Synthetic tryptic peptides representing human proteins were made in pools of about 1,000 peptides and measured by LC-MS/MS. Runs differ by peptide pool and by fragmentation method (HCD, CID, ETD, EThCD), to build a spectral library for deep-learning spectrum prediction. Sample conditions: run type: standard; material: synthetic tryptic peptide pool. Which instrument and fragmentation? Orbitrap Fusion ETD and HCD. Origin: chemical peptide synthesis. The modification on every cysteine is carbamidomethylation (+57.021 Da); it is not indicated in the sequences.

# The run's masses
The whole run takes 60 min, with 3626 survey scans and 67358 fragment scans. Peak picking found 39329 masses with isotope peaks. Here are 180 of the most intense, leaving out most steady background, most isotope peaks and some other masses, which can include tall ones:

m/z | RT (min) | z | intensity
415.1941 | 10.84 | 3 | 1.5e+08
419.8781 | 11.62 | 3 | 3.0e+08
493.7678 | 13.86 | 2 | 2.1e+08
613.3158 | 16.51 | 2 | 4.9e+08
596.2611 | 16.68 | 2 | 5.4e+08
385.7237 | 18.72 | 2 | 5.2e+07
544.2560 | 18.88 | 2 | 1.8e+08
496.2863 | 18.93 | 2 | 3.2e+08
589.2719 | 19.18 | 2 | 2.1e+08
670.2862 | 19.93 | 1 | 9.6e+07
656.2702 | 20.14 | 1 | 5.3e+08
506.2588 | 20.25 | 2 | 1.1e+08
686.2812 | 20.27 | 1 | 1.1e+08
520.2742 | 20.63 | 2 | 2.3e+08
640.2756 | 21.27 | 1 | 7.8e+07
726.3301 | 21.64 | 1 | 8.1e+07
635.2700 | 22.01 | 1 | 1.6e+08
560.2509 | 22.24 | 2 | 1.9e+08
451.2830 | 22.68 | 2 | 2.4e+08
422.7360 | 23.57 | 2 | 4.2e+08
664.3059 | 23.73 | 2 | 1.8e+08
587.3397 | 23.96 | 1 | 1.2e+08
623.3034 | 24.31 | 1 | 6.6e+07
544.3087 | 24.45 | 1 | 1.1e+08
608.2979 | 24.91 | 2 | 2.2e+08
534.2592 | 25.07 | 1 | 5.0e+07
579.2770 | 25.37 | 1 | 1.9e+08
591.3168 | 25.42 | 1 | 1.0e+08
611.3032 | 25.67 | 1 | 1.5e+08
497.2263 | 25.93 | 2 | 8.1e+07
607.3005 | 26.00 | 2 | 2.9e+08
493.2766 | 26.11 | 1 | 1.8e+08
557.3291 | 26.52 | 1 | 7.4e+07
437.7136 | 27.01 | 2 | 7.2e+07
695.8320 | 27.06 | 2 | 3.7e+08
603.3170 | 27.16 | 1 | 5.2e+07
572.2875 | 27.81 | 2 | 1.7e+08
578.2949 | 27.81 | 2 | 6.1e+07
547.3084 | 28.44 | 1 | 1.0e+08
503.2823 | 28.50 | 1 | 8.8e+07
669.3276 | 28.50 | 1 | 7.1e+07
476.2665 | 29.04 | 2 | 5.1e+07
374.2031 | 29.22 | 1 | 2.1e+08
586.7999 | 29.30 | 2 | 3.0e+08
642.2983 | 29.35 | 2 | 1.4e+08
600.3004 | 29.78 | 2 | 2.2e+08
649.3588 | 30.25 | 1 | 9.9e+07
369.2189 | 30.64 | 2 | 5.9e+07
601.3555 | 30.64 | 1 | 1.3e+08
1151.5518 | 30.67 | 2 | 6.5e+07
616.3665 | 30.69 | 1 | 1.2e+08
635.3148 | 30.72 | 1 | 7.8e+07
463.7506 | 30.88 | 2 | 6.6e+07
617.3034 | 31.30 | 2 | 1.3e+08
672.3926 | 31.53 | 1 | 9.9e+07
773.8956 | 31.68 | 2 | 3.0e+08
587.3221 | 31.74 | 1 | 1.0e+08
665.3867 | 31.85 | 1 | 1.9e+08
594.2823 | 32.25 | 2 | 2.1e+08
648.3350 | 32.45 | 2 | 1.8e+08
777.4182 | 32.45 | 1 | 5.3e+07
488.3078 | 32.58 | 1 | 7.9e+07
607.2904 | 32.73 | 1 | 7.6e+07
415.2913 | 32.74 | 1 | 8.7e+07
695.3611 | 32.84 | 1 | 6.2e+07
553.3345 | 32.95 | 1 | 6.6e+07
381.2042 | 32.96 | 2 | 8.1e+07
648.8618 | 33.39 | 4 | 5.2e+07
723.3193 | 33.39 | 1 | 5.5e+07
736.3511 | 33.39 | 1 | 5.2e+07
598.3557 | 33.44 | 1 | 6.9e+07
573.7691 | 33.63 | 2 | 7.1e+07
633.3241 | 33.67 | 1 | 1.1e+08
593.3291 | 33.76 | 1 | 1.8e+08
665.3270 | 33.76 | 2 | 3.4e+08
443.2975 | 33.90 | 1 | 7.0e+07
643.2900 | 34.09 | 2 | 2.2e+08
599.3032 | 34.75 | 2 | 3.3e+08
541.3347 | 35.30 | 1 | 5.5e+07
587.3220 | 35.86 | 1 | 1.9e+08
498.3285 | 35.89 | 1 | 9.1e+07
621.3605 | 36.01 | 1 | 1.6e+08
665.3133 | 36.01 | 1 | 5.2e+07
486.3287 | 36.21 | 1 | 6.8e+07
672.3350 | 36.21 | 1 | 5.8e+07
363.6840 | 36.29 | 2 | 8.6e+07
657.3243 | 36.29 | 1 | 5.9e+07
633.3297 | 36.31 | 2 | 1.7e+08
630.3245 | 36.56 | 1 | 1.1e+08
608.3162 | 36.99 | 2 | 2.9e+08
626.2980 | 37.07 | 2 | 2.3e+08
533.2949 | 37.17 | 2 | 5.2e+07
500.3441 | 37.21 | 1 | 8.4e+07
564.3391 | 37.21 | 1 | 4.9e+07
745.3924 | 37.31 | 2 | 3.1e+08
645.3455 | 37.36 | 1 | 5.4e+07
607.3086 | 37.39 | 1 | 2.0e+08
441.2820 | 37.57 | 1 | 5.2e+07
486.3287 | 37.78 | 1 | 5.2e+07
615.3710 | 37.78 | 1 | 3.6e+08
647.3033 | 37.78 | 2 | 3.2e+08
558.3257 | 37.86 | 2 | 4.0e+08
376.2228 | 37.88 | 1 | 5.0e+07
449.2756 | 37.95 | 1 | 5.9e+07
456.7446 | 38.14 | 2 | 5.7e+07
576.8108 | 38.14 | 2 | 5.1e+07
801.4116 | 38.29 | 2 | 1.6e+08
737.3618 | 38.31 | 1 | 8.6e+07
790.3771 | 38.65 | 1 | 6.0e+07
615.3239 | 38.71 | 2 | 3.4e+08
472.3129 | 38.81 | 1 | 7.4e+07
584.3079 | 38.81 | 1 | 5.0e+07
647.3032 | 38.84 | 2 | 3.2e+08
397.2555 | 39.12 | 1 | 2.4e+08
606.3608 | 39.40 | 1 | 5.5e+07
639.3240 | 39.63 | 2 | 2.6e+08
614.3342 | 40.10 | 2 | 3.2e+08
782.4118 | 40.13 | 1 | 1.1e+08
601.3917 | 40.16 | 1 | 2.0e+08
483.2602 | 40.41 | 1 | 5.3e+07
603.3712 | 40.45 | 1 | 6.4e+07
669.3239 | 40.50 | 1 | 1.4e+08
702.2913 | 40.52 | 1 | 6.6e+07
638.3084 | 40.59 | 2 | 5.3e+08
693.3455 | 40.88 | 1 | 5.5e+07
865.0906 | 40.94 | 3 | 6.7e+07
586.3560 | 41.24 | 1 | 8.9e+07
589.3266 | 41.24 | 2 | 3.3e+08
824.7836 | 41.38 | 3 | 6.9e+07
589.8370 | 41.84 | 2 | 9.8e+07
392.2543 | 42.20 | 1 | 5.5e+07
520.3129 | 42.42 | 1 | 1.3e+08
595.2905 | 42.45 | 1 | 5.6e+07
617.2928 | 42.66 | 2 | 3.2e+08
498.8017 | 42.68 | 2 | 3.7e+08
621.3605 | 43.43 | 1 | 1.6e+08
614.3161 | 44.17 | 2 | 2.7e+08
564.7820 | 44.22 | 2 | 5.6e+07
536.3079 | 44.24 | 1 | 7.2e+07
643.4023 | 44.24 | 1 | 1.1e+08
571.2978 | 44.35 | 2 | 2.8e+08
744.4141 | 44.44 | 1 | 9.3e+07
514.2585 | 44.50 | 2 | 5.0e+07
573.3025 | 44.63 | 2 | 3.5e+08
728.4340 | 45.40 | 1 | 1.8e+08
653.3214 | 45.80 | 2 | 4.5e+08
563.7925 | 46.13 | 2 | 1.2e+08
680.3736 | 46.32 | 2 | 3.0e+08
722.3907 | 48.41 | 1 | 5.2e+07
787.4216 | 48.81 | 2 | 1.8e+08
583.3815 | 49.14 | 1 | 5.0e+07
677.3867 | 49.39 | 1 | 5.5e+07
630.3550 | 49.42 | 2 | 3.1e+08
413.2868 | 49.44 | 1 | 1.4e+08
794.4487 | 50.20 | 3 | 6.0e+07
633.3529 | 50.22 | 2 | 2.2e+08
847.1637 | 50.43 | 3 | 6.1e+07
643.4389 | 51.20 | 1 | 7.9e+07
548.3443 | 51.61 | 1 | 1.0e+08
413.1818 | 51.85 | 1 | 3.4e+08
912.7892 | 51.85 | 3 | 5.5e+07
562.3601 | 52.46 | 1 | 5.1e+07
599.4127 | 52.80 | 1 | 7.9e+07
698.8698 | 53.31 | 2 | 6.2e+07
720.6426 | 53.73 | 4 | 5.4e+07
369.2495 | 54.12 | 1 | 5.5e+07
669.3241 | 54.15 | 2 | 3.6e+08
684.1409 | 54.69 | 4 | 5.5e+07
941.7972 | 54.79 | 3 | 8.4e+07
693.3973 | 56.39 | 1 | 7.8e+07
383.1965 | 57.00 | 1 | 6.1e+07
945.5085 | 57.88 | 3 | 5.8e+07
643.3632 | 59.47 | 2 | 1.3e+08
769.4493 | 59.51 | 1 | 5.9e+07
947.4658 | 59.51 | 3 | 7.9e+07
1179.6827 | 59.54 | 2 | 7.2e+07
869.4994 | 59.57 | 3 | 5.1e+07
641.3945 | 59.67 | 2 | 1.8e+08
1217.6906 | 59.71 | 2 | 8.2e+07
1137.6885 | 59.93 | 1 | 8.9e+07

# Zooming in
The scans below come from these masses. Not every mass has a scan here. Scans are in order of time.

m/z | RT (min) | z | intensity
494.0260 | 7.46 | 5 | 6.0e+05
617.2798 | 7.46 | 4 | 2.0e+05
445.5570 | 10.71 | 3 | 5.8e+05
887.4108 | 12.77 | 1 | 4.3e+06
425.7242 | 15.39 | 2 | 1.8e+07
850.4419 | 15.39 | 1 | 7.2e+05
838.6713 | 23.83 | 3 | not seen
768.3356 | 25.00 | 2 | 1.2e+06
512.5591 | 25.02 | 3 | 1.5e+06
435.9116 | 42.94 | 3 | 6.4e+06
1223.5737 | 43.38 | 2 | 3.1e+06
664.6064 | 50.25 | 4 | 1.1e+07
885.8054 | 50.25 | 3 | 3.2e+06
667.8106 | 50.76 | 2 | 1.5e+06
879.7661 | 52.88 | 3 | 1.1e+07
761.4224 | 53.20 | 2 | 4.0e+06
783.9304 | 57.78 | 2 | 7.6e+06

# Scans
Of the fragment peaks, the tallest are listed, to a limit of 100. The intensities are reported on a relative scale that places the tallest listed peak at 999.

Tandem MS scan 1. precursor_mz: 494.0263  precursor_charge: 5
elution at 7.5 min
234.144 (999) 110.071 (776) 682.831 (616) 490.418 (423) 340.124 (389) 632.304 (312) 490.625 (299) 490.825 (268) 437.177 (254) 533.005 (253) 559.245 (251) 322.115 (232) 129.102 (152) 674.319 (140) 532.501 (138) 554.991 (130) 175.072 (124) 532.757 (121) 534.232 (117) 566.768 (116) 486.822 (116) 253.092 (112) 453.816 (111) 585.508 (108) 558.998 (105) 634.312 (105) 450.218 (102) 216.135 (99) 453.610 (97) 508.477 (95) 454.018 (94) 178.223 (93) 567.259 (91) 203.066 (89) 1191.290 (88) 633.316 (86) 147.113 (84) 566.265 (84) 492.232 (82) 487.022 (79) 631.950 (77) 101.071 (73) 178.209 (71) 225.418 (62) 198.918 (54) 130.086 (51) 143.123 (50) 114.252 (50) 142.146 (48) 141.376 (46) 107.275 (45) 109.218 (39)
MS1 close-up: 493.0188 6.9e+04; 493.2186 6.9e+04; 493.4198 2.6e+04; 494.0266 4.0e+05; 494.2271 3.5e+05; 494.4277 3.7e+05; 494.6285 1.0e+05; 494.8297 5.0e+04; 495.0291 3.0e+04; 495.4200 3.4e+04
Identified fragments: y1 +K 147.113; y2 +S 234.144; y4 +TD 450.218; y12++ 682.831; y20^5 453.610; b2 +SD 203.066; b3 +H 340.124; b4 +P 437.177; b5 +P 534.232; y1-H2O 129.102; y1-NH3 130.086; y2-H2O 216.135; y9-NH3++ 532.757; y12-NH3++ 674.319; b3-H2O 322.115; a2 175.072; p-NH3^5 490.625; DH internal 253.092; Imm-Q 101.071; Imm-H 110.071; y20^5 M+1 453.816; y20^5 M+2 454.018; p-NH3^5 M+1 490.825
Candidate: SDHPPSHDTQPGEHQKTHTDSK (90%)

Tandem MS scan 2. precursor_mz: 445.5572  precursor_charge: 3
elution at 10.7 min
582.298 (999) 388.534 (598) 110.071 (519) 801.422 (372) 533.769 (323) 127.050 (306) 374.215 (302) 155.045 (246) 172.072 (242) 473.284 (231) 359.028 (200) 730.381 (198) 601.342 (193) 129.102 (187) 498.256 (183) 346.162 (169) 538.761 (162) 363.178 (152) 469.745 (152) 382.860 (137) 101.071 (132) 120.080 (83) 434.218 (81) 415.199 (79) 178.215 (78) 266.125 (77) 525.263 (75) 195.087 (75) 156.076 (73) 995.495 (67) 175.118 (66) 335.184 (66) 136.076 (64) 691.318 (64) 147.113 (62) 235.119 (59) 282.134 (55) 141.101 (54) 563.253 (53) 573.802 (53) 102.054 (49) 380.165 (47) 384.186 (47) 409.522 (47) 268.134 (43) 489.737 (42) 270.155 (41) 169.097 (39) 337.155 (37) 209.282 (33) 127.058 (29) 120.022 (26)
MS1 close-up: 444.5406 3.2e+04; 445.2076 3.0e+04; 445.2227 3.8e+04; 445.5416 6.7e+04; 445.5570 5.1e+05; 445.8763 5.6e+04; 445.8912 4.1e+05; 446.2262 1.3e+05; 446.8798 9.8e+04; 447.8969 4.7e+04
Identified fragments: y1 +R 175.118; y3 +QA 374.215; y4 +V 473.284; y5 +Q 601.342; y6 +E 730.381; y7 +A 801.422; y8++ +H 469.745; y9 +G 995.495; y9++ 498.256; y10++ +A 533.769; y11++ +P 582.298; y11+++ 388.534; b2 +GN 172.072; y9-NH3++ 489.737; y10-NH3++ 525.263; b2-NH3 155.045; PA-CO internal 141.101; PA internal 169.097; GH internal 195.087; AGH internal 266.125; PAGH internal 363.178; PAGHA internal 434.218; PAGHAE internal 563.253; Imm-Q 101.071; Imm-E 102.054; Imm-H 110.071
Candidate: GNPAGHAEQVQAR (99%)

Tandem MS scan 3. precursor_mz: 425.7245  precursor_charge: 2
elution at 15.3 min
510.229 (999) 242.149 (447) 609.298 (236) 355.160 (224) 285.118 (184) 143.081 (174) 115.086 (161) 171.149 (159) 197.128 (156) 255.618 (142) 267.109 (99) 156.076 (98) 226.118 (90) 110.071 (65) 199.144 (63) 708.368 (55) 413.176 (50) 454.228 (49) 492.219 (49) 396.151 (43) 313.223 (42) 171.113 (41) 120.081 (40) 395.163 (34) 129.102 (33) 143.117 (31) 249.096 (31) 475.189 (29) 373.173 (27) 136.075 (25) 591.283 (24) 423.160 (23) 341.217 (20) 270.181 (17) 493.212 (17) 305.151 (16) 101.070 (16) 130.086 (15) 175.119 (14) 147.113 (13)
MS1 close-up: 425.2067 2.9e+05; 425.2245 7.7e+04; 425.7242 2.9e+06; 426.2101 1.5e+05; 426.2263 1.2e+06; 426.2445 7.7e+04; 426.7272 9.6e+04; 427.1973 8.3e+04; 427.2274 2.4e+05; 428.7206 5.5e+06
Identified fragments: y1 +H 156.076; y2 +E 285.118; y3 +Q 413.176; y4 +P 510.229; y4++ 255.618; y5 +V 609.298; y5++ 305.151; y6 +V 708.368; b2 +AA 143.081; b3 +V 242.149; b4 +V 341.217; y2-H2O 267.109; y3-H2O 395.163; y3-NH3 396.151; y4-H2O 492.219; y5-H2O 591.283; a2 115.086; a4 313.223; AV-CO internal 143.117; AV internal 171.113; VV-CO internal 171.149; VP internal 197.128; VV internal 199.144; PQ internal 226.118; AVV internal 270.181; PQE internal 355.160; VPQE internal 454.228; Imm-Q 101.070; Imm-H 110.071
Candidate: AAVVPQEH (99%)

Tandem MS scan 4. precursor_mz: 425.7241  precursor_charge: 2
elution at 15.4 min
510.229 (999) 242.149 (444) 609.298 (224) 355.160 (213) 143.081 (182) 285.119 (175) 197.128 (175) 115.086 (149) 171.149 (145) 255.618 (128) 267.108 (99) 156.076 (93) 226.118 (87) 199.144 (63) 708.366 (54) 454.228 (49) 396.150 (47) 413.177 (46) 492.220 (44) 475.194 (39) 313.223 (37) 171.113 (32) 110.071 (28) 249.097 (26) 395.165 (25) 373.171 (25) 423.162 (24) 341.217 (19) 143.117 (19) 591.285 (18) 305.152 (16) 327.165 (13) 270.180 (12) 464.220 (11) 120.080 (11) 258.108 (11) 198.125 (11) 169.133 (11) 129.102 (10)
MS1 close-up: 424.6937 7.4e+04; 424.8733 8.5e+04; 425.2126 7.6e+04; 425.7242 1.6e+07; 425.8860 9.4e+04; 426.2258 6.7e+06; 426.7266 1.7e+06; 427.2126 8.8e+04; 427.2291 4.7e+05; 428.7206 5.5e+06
Same precursor as scan 3 and at about the same time. Recurring here: scan 3's y1, y2, y3, y4, y4++, y5, y5++ and y6.
Identified fragments: y1 +H 156.076; y2 +E 285.119; y3 +Q 413.177; y4 +P 510.229; y4++ 255.618; y5 +V 609.298; y5++ 305.152; y6 +V 708.366; b2 +AA 143.081; b3 +V 242.149; b4 +V 341.217; y2-H2O 267.108; y3-H2O 395.165; y3-NH3 396.150; y4-H2O 492.220; y5-H2O 591.285; a2 115.086; a4 313.223; AV-CO internal 143.117; VP-CO internal 169.133; AV internal 171.113; VV-CO internal 171.149; VP internal 197.128; PQ-CO internal 198.125; VV internal 199.144; PQ internal 226.118; QE internal 258.108; AVV internal 270.180; PQE internal 355.160; VPQE internal 454.228; Imm-H 110.071
Candidate: AAVVPQEH (99%)

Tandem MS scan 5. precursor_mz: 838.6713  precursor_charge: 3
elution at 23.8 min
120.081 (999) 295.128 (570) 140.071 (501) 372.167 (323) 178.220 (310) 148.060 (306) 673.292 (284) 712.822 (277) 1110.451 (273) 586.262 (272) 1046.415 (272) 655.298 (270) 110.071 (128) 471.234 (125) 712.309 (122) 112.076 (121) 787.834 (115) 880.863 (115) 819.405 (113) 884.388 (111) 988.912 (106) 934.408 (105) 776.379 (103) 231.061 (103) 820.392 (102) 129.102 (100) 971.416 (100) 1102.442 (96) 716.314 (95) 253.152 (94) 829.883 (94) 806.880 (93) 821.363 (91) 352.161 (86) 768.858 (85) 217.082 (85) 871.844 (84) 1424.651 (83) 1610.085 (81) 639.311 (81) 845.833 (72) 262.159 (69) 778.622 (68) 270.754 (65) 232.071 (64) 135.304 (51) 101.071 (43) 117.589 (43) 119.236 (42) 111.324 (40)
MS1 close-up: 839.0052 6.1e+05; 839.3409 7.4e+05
Identified fragments: y1 +E 148.060; y2 +F 295.128; b3 +FSH 372.167; b4 +V 471.234; b5 +D 586.262; b6 +S 673.292; b8 +PN 884.388; b9 +S 971.416; b14++ 787.834; b16++ +DA 880.863; b18++ +TD 988.912; b19++ +D 1046.415; b20++ +Q 1110.451; b16-H2O++ 871.844; SE internal 217.082; DD internal 231.061; HVD internal 352.161; Imm-Q 101.071; Imm-H 110.071; Imm-F 120.081
Candidate: FSHVDSPNSECKGEDATDDQFE (99%)

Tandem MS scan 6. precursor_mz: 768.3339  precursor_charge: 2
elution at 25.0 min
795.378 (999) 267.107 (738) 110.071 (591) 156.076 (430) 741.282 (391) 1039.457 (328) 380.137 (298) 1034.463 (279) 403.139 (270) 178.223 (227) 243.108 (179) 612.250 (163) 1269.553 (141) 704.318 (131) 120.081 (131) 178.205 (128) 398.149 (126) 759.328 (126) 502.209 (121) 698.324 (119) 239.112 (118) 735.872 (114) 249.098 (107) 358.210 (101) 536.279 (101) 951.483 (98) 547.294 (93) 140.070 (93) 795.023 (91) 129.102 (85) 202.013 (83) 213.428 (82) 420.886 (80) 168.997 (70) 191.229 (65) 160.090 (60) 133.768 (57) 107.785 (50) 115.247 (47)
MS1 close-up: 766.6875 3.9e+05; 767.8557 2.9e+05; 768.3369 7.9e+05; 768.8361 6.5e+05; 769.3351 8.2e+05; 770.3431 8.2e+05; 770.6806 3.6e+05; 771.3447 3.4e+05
Identified fragments: y1 +H 156.076; y2 +S 243.108; y3 +C 403.139; y4 +V 502.209; y6 +PV 698.324; y7 +P 795.378; y9 +DE 1039.457; y11 +MV 1269.553; b2 +HE 267.107; b3 +M 398.149; b5 +VD 612.250; b6 +E 741.282; b9 +PPV 1034.463; b2-H2O 249.098; b3-H2O 380.137; a2 239.112; p-H2O++ 759.328; Imm-H 110.071
Candidate: HEMVDEPPVVCSH (99%)

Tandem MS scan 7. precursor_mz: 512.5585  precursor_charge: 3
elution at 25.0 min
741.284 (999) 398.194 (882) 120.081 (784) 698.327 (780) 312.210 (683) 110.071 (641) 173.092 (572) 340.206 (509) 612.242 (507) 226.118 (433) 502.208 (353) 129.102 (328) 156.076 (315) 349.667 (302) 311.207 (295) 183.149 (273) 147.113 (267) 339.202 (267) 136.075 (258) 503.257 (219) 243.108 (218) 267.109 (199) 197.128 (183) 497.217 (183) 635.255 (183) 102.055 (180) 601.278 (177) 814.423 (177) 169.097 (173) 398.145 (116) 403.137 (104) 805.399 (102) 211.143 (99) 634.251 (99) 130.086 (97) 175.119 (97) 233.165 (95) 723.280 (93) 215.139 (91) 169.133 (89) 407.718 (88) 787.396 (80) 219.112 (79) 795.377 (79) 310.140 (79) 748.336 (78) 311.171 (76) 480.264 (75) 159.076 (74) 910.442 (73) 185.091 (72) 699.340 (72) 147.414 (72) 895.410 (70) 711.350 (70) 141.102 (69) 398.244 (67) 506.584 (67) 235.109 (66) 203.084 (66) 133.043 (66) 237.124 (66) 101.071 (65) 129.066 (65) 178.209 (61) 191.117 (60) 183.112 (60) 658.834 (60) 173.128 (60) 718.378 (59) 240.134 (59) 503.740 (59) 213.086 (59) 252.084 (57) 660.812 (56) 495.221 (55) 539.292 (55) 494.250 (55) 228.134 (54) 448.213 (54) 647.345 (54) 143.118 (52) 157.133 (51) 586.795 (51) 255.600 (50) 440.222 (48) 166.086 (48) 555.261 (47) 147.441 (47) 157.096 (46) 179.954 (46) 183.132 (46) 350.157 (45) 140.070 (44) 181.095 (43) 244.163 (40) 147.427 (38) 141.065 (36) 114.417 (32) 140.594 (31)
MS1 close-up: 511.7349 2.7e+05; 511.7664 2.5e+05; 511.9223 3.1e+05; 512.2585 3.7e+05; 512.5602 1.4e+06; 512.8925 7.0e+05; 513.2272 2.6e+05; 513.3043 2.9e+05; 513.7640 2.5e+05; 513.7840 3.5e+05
Same neutral mass as scan 6, at another charge and at about the same time. The peaks in common include that scan's b5, b6, y1, y2, y3, y4, y6 and y7.
Identified fragments: y1 +H 156.076; y2 +S 243.108; y3 +C 403.137; y4 +V 502.208; y5 +V 601.278; y6 +P 698.327; y6++ 349.667; y7 +P 795.377; y7++ 398.194; b2 +HE 267.109; b3 +M 398.145; b4 +V 497.217; b5 +D 612.242; b6 +E 741.284; b6-H2O 723.280; Imm-E 102.055; Imm-H 110.071; Imm-C(cam) 133.043; y6 M+1 699.340
Candidate: HEMVDEPPVVCSH (99%)

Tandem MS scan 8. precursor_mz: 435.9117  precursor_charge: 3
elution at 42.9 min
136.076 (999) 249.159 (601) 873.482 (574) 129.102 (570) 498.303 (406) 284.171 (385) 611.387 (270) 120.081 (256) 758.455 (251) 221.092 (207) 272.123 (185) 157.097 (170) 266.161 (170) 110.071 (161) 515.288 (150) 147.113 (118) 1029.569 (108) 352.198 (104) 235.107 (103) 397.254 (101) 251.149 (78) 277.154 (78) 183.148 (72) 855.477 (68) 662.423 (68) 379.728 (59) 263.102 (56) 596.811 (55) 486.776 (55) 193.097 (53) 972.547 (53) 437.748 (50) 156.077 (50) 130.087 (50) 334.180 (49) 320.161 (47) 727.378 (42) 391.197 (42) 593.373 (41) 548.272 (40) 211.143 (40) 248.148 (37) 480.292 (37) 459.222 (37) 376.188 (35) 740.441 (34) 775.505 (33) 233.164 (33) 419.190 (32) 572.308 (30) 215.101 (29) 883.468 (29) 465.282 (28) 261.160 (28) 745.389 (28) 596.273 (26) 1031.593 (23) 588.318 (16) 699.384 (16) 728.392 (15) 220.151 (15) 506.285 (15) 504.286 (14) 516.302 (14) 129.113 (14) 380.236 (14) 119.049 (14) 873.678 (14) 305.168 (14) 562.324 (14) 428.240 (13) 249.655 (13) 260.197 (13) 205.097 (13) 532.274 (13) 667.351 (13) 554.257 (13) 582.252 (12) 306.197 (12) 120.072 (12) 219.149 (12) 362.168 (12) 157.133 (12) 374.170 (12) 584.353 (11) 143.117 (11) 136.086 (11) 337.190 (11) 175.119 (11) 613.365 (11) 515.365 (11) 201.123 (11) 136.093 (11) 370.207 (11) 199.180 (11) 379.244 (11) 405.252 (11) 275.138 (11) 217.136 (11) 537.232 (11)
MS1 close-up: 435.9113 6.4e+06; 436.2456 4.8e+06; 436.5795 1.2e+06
Identified fragments: y1 +K 147.113; y2 +H 284.171; y3 +L 397.254; y4 +T 498.303; y4++ 249.655; y5 +L 611.387; y5++ 306.197; y6 +F 758.455; y6++ 379.728; y7 +D 873.482; y8 +V 972.547; y8++ 486.776; y9 +G 1029.569; y9++ 515.288; b2 +LY 277.154; b5 +GVD 548.272; y1-H2O 129.102; y1-NH3 130.087; y2-H2O 266.161; y3-H2O 379.244; y4-H2O 480.292; y5-H2O 593.373; y6-H2O 740.441; y7-H2O 855.477; y7-H2O++ 428.240; y9-H2O++ 506.285; a2 249.159; GV internal 157.097; YG-CO internal 193.097; VD internal 215.101; YG internal 221.092; FL-CO internal 233.164; DF-CO internal 235.107; LH internal 251.149; FL internal 261.160; DF internal 263.102; GVD internal 272.123; YGV internal 320.161; TLH internal 352.198; VDF internal 362.168; DFL internal 376.188; GVDF internal 419.190; LTLH internal 465.282; Imm-H 110.071; Imm-F 120.081; Imm-Y 136.076; y6++ M+1 380.236
Candidate: LYGVDFLTLHK (99%)

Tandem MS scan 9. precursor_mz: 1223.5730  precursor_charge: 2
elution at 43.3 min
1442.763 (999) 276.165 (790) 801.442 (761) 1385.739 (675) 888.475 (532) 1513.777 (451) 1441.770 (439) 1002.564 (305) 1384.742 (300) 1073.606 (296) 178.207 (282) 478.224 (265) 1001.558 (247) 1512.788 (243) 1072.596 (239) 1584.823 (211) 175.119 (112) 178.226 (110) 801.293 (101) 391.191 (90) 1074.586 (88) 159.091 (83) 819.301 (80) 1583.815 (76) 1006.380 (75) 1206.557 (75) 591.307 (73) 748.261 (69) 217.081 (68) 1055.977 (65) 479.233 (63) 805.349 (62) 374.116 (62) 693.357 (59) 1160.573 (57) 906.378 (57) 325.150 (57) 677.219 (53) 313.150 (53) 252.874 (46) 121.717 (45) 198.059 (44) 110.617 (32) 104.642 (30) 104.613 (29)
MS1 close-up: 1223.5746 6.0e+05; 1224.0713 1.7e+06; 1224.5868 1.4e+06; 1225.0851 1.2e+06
Identified fragments: y1 +R 175.119; y2 +T 276.165; y3 +D 391.191; y4 +S 478.224; y5 +L 591.307; y7 +PL 801.442; y8 +S 888.475; y9 +L 1001.558; y10 +A 1072.596; y13 +PSQ 1384.742; y14 +G 1441.770; y15 +A 1512.788; SE internal 217.081; PSQ internal 313.150; EDE internal 374.116; Imm-W 159.091; y4 M+1 479.233; y9 M+1 1002.564; y10 M+1 1073.606
Candidate: WSSEDEEAAGPSQALSPLLSDTR (99%)

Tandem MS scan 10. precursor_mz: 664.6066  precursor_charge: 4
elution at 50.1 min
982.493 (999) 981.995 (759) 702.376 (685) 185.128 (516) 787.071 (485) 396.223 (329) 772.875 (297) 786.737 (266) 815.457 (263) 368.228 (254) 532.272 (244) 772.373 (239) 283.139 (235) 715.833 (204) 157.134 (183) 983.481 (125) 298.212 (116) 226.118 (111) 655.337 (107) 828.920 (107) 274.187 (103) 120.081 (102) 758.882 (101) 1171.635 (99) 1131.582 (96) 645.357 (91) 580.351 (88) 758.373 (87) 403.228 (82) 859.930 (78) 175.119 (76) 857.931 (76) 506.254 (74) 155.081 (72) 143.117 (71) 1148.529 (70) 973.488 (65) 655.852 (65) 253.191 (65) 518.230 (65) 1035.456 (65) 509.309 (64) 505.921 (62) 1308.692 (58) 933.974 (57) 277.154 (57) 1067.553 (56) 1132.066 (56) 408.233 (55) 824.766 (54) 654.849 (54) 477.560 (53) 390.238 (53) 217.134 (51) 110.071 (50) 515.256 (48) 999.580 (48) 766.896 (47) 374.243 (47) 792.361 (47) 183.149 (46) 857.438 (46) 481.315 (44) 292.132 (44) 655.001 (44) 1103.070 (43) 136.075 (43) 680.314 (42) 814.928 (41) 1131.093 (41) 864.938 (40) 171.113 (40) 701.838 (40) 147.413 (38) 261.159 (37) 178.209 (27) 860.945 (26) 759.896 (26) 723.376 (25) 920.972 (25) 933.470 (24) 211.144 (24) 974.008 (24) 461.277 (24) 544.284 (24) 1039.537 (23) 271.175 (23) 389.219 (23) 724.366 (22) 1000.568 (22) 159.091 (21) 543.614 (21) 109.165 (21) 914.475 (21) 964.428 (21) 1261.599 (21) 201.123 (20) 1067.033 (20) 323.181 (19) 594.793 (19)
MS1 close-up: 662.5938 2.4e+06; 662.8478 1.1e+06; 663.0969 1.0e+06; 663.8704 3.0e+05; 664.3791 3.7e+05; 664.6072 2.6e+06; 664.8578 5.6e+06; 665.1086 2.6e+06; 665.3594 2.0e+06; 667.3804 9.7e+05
Identified fragments: y1 +R 175.119; y2 +V 274.187; y3 +E 403.228; y4 +E 532.272; y5 +L 645.357; y5++ 323.181; y6 +G 702.376; y7 +L 815.457; y7++ 408.233; y9 +AI 999.580; y11 +GD 1171.635; y12 +H 1308.692; y12++ 654.849; y13++ +H 723.376; y14++ +S 766.896; y15++ +W 859.930; y16++ +F 933.470; y17++ +P 981.995; y17+++ 655.001; y19++ +GI 1067.033; y21++ +GA 1131.093; y22+++ +P 786.737; b2 +LA 185.128; b3 +L 298.212; b7 580.351; b16++ 828.920; b18++ +AI 920.972; y14-NH3++ 758.373; y17-NH3++ 973.488; a2 157.134; GI-CO internal 143.117; PG internal 155.081; GI internal 171.113; LP-CO internal 183.149; LP internal 211.144; PGA internal 226.118; PGAG internal 283.139; PGAGI internal 396.223; IPFW internal 544.284; PFWSHH internal 792.361; Imm-H 110.071; Imm-F 120.081; Imm-W 159.091; y14-NH3++ M+1 758.882; y22+++ M+1 787.071; y17++ M+1 982.493; y9 M+1 1000.568; y21++ M+1 1131.582; y21++ M+2 1132.066
Candidate: LALPGAGIPFWSHHGDAILGLEEVR (99%)

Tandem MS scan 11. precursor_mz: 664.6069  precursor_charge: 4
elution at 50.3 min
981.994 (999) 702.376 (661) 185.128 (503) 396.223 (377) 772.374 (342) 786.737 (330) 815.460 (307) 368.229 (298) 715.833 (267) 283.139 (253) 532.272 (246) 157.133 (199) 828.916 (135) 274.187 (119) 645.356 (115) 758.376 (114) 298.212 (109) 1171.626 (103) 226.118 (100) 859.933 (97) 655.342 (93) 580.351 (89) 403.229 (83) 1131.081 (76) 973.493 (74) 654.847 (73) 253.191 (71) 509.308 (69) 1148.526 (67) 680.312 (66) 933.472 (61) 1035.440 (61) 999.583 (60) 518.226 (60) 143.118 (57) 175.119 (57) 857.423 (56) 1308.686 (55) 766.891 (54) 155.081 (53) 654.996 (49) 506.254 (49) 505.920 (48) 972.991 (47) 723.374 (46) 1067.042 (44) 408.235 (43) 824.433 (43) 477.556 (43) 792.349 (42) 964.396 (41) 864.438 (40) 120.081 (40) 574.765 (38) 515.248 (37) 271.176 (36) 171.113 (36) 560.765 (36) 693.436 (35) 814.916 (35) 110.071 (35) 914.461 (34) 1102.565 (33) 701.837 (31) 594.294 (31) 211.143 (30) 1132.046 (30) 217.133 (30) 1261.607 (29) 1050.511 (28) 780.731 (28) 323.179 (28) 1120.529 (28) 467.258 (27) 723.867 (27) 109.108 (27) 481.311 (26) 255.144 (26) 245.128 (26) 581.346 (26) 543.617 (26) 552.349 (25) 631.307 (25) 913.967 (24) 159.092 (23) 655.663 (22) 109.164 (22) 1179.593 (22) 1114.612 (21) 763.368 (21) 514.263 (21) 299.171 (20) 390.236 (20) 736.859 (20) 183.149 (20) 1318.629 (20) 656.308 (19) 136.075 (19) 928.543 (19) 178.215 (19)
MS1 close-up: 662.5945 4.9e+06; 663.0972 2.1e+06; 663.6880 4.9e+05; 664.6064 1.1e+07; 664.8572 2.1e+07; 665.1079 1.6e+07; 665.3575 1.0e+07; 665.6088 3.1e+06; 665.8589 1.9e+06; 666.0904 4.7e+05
Same precursor as scan 10 and at about the same time. Shared peaks include that scan's y14++, y15++, y16++, y17++, y17+++, y19++, y21++ and y22+++.
Identified fragments: y1 +R 175.119; y2 +V 274.187; y3 +E 403.229; y4 +E 532.272; y5 +L 645.356; y5++ 323.179; y6 +G 702.376; y7 +L 815.460; y7++ 408.235; y8 +I 928.543; y9 +A 999.583; y10 +D 1114.612; y11 +G 1171.626; y12 +H 1308.686; y12++ 654.847; y13++ +H 723.374; y14++ +S 766.891; y15++ +W 859.933; y16++ +F 933.472; y17++ +P 981.994; y17+++ 654.996; y19++ +GI 1067.042; y20++ +A 1102.565; y21++ +G 1131.081; y22++ +P 1179.593; y22+++ 786.737; y23+++ +L 824.433; b2 +LA 185.128; b3 +L 298.212; b7 580.351; b8 +I 693.436; b16++ 828.916; b17++ +A 864.438; y4-H2O 514.263; y4-NH3 515.248; y14-NH3++ 758.376; y17-H2O++ 972.991; a2 157.133; a7 552.349; GI-CO internal 143.118; PG internal 155.081; GI internal 171.113; LP-CO internal 183.149; LP internal 211.143; PF-CO internal 217.133; PGA internal 226.118; PF internal 245.128; PGAG internal 283.139; GAGI internal 299.171; PGAGI internal 396.223; PFWSHH internal 792.349; Imm-H 110.071; Imm-F 120.081; Imm-W 159.092; b7 M+1 581.346; y12++ M+1 655.342; y13++ M+1 723.867; y17-H2O++ M+1 973.493
Candidate: LALPGAGIPFWSHHGDAILGLEEVR (99%)

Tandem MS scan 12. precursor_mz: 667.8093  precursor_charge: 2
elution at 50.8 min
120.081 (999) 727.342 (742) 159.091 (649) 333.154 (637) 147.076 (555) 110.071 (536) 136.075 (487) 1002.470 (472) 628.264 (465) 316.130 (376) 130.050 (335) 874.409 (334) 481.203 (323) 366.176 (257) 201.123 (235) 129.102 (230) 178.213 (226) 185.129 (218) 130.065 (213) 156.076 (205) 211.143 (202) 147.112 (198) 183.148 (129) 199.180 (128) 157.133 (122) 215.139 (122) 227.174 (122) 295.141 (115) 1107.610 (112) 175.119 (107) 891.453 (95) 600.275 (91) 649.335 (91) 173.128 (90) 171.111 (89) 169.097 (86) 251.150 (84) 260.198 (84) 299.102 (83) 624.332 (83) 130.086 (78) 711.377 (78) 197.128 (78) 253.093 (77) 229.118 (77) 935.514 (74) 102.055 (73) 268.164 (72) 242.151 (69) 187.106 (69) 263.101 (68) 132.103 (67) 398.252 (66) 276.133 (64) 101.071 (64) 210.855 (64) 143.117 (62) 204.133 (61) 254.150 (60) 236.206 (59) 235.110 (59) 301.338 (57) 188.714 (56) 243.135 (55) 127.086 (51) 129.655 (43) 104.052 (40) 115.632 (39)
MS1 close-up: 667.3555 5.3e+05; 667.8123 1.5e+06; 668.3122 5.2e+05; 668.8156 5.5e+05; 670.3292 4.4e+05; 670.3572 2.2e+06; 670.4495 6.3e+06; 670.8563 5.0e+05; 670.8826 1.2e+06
Identified fragments: y1 +Q 147.076; y2 +W 333.154; b2 +DI 229.118; b3 +H 366.176; b4 +D 481.203; b5 +F 628.264; b6 +V 727.342; b7 +F 874.409; b8 +Q 1002.470; y1-NH3 130.050; y2-NH3 316.130; a2 201.123; a5 600.275; DF-CO internal 235.110; IH internal 251.150; HD internal 253.093; DF internal 263.101; FQ internal 276.133; Imm-Q 101.071; Imm-H 110.071; Imm-F 120.081; Imm-W 159.091
Candidate: DIHDFVFQWQ (99%)

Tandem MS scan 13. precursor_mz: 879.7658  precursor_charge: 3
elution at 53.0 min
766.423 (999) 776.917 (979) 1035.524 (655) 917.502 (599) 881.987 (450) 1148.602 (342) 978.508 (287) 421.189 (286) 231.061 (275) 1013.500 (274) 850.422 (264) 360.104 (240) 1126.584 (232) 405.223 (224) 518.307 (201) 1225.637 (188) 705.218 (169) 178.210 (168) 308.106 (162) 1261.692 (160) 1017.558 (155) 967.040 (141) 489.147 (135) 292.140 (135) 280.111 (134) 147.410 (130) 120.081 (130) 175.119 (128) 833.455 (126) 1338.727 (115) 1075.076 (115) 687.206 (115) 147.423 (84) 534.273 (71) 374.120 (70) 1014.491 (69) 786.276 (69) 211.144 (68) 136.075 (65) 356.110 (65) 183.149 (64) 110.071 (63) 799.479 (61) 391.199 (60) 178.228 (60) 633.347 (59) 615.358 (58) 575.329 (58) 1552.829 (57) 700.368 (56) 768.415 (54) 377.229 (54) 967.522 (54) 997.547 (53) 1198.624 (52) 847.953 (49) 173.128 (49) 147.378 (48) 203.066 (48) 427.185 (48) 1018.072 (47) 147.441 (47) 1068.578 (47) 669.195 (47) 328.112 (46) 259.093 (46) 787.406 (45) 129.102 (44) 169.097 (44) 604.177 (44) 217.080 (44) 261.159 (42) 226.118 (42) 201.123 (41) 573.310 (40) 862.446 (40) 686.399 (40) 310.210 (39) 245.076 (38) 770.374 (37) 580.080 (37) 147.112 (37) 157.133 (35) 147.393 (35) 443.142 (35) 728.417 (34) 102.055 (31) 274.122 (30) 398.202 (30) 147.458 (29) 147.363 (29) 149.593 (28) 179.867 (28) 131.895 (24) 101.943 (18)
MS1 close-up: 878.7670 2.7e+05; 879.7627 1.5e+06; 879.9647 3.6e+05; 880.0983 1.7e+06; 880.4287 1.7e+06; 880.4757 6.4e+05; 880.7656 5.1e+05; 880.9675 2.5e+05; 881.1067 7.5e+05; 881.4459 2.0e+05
Identified fragments: y1 +R 175.119; y6 766.423; y8 +PD 978.508; y9 +G 1035.524; y10 +L 1148.602; y11 +L 1261.692; y14 +PGH 1552.829; y14++ 776.917; y15++ +L 833.455; y16++ +P 881.987; y17++ +A 917.502; y18++ +V 967.040; y19++ +T 1017.558; y20++ +D 1075.076; b2 +DD 231.061; b3 +E 360.104; b4 +E 489.147; b5 +D 604.177; b6 +T 705.218; y14-NH3++ 768.415; b6-H2O 687.206; b7-H2O 786.276; a2 203.066; AP internal 169.097; TV-CO internal 173.128; PL-CO internal 183.149; TV internal 201.123; PL internal 211.144; DT internal 217.080; DE internal 245.076; EE internal 259.093; LF internal 261.159; PGH internal 292.140; DEE-H2O internal 356.110; DEE internal 374.120; LPGH internal 405.223; PGHLL internal 518.307; PGHLLG internal 575.329; PLPGHL internal 615.358; Imm-E 102.055; Imm-H 110.071; Imm-F 120.081; Imm-Y 136.075; y19++ M+1 1018.072
Candidate: DDEEDTVAPLPGHLLGPDPYALFR (99%)

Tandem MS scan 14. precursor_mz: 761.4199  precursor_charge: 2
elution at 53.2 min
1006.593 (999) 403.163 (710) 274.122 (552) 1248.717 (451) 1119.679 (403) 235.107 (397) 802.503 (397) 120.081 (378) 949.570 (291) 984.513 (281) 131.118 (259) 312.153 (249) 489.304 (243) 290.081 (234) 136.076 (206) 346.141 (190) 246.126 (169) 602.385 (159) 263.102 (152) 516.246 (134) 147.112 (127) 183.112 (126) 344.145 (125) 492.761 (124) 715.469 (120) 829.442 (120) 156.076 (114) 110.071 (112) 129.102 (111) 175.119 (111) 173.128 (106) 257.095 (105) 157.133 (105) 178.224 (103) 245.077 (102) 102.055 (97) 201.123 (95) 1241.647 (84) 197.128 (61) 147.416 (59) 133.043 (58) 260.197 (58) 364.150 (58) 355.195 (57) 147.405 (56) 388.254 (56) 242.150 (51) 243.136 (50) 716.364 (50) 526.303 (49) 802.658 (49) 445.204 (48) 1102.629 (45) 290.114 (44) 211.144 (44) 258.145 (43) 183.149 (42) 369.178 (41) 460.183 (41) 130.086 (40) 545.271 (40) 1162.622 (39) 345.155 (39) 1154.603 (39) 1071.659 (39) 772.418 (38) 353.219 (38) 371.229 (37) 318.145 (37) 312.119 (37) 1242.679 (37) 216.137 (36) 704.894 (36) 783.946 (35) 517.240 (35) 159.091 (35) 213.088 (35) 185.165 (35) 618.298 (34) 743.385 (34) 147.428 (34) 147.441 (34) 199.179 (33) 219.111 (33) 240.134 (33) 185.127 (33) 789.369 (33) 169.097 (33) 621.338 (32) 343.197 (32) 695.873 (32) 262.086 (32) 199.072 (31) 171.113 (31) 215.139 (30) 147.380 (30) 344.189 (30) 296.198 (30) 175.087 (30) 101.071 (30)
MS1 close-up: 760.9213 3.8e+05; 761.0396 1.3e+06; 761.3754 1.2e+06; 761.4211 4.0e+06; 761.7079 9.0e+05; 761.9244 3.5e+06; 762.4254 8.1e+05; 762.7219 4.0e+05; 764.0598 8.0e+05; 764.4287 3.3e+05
Identified fragments: y1 +K 147.112; y2 +L 260.197; y3 +Q 388.254; y4 +T 489.304; y5 +L 602.385; y6 +I 715.469; y7 +S 802.503; y8 +F 949.570; y9 +G 1006.593; y10 +L 1119.679; y11 +E 1248.717; b2 +LC 274.122; b3 +E 403.163; b4 +L 516.246; y1-H2O 129.102; y1-NH3 130.086; y3-NH3 371.229; y12-H2O++ 695.873; b7-H2O 789.369; a2 246.126; LG internal 171.113; SI-CO internal 173.128; SI-H2O internal 183.112; LT-H2O internal 197.128; SI internal 201.123; LT internal 215.139; FS internal 235.107; QL internal 242.150; EL internal 243.136; CE-CO internal 262.086; CE internal 290.081; LTQ internal 343.197; CELG internal 460.183; Imm-Q 101.071; Imm-E 102.055; Imm-F 120.081; Imm-C(cam) 133.043
Candidate: LCELGFSILTQLK (99%)

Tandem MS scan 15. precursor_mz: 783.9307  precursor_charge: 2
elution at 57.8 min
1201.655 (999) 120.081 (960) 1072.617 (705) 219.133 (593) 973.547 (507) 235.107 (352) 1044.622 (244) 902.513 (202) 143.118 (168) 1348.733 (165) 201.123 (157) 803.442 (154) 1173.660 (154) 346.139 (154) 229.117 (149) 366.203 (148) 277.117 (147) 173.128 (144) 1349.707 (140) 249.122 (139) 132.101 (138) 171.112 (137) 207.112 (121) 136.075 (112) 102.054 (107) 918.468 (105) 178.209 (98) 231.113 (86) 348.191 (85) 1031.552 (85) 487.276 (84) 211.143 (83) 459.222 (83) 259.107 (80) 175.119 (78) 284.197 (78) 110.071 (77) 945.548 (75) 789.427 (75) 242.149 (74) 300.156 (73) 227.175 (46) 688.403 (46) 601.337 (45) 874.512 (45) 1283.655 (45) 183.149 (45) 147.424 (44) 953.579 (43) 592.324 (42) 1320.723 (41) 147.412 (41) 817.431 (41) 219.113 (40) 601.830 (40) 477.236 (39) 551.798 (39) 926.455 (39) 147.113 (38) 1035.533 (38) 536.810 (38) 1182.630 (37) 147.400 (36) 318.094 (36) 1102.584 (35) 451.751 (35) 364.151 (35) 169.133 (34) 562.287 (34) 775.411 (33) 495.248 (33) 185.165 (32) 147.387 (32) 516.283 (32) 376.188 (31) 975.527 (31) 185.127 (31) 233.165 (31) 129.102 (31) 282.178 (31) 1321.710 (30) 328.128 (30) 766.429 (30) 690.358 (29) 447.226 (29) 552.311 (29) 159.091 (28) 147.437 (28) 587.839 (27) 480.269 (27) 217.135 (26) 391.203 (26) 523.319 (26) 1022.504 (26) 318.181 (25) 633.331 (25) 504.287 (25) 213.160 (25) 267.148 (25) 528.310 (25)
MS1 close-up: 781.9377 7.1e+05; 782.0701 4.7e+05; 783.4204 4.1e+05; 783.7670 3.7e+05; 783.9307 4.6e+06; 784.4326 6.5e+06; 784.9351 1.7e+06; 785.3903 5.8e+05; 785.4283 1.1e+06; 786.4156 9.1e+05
Identified fragments: y1 +L 132.101; y2 +S 219.133; y3 +F 366.203; y4 +E 495.248; y9 1035.533; y10 +F 1182.630; y11 +T 1283.655; b2 +GL 171.112; b3 +L 284.197; b6 +TFR 688.403; b7 +D 803.442; b8 +V 902.513; b8++ 451.751; b9 +A 973.547; b9++ 487.276; b10 +V 1072.617; b10++ 536.810; b11 +E 1201.655; b11++ 601.337; b12 +F 1348.733; y2-H2O 201.123; y3-H2O 348.191; y4-H2O 477.236; y11-H2O++ 633.331; y12-NH3++ 690.358; b10-NH3++ 528.310; b11-H2O++ 592.324; a2 143.118; a8 874.512; a9 945.548; a10 1044.622; a11 1173.660; a12 1320.723; p-NH3++ 775.411; FS-CO internal 207.112; LL internal 227.175; VE internal 229.117; TF-H2O internal 231.113; FS internal 235.107; TF internal 249.122; EF-H2O internal 259.107; EF internal 277.117; AVE internal 300.156; EFS-H2O internal 346.139; EFS internal 364.151; VEF internal 376.188; AVEF internal 447.226; Imm-E 102.054; Imm-F 120.081; b11++ M+1 601.830; a12 M+1 1321.710
Candidate: GLLTFRDVAVEFSL (99%)

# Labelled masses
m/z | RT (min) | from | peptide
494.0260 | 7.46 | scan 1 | SDHPPSHDTQPGEHQKTHTDSK
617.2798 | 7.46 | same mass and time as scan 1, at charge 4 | SDHPPSHDTQPGEHQKTHTDSK
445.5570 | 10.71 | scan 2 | GNPAGHAEQVQAR
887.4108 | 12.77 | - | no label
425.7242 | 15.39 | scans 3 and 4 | AAVVPQEH
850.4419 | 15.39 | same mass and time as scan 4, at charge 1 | AAVVPQEH
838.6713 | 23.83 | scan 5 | FSHVDSPNSECKGEDATDDQFE
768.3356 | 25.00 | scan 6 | HEMVDEPPVVCSH
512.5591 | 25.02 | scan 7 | HEMVDEPPVVCSH
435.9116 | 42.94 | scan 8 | LYGVDFLTLHK
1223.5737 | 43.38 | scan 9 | WSSEDEEAAGPSQALSPLLSDTR
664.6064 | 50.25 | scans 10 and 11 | LALPGAGIPFWSHHGDAILGLEEVR
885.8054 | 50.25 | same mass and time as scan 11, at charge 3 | LALPGAGIPFWSHHGDAILGLEEVR
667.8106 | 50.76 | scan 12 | DIHDFVFQWQ
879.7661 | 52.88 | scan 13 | DDEEDTVAPLPGHLLGPDPYALFR
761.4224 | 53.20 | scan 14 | LCELGFSILTQLK
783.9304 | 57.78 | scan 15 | GLLTFRDVAVEFSL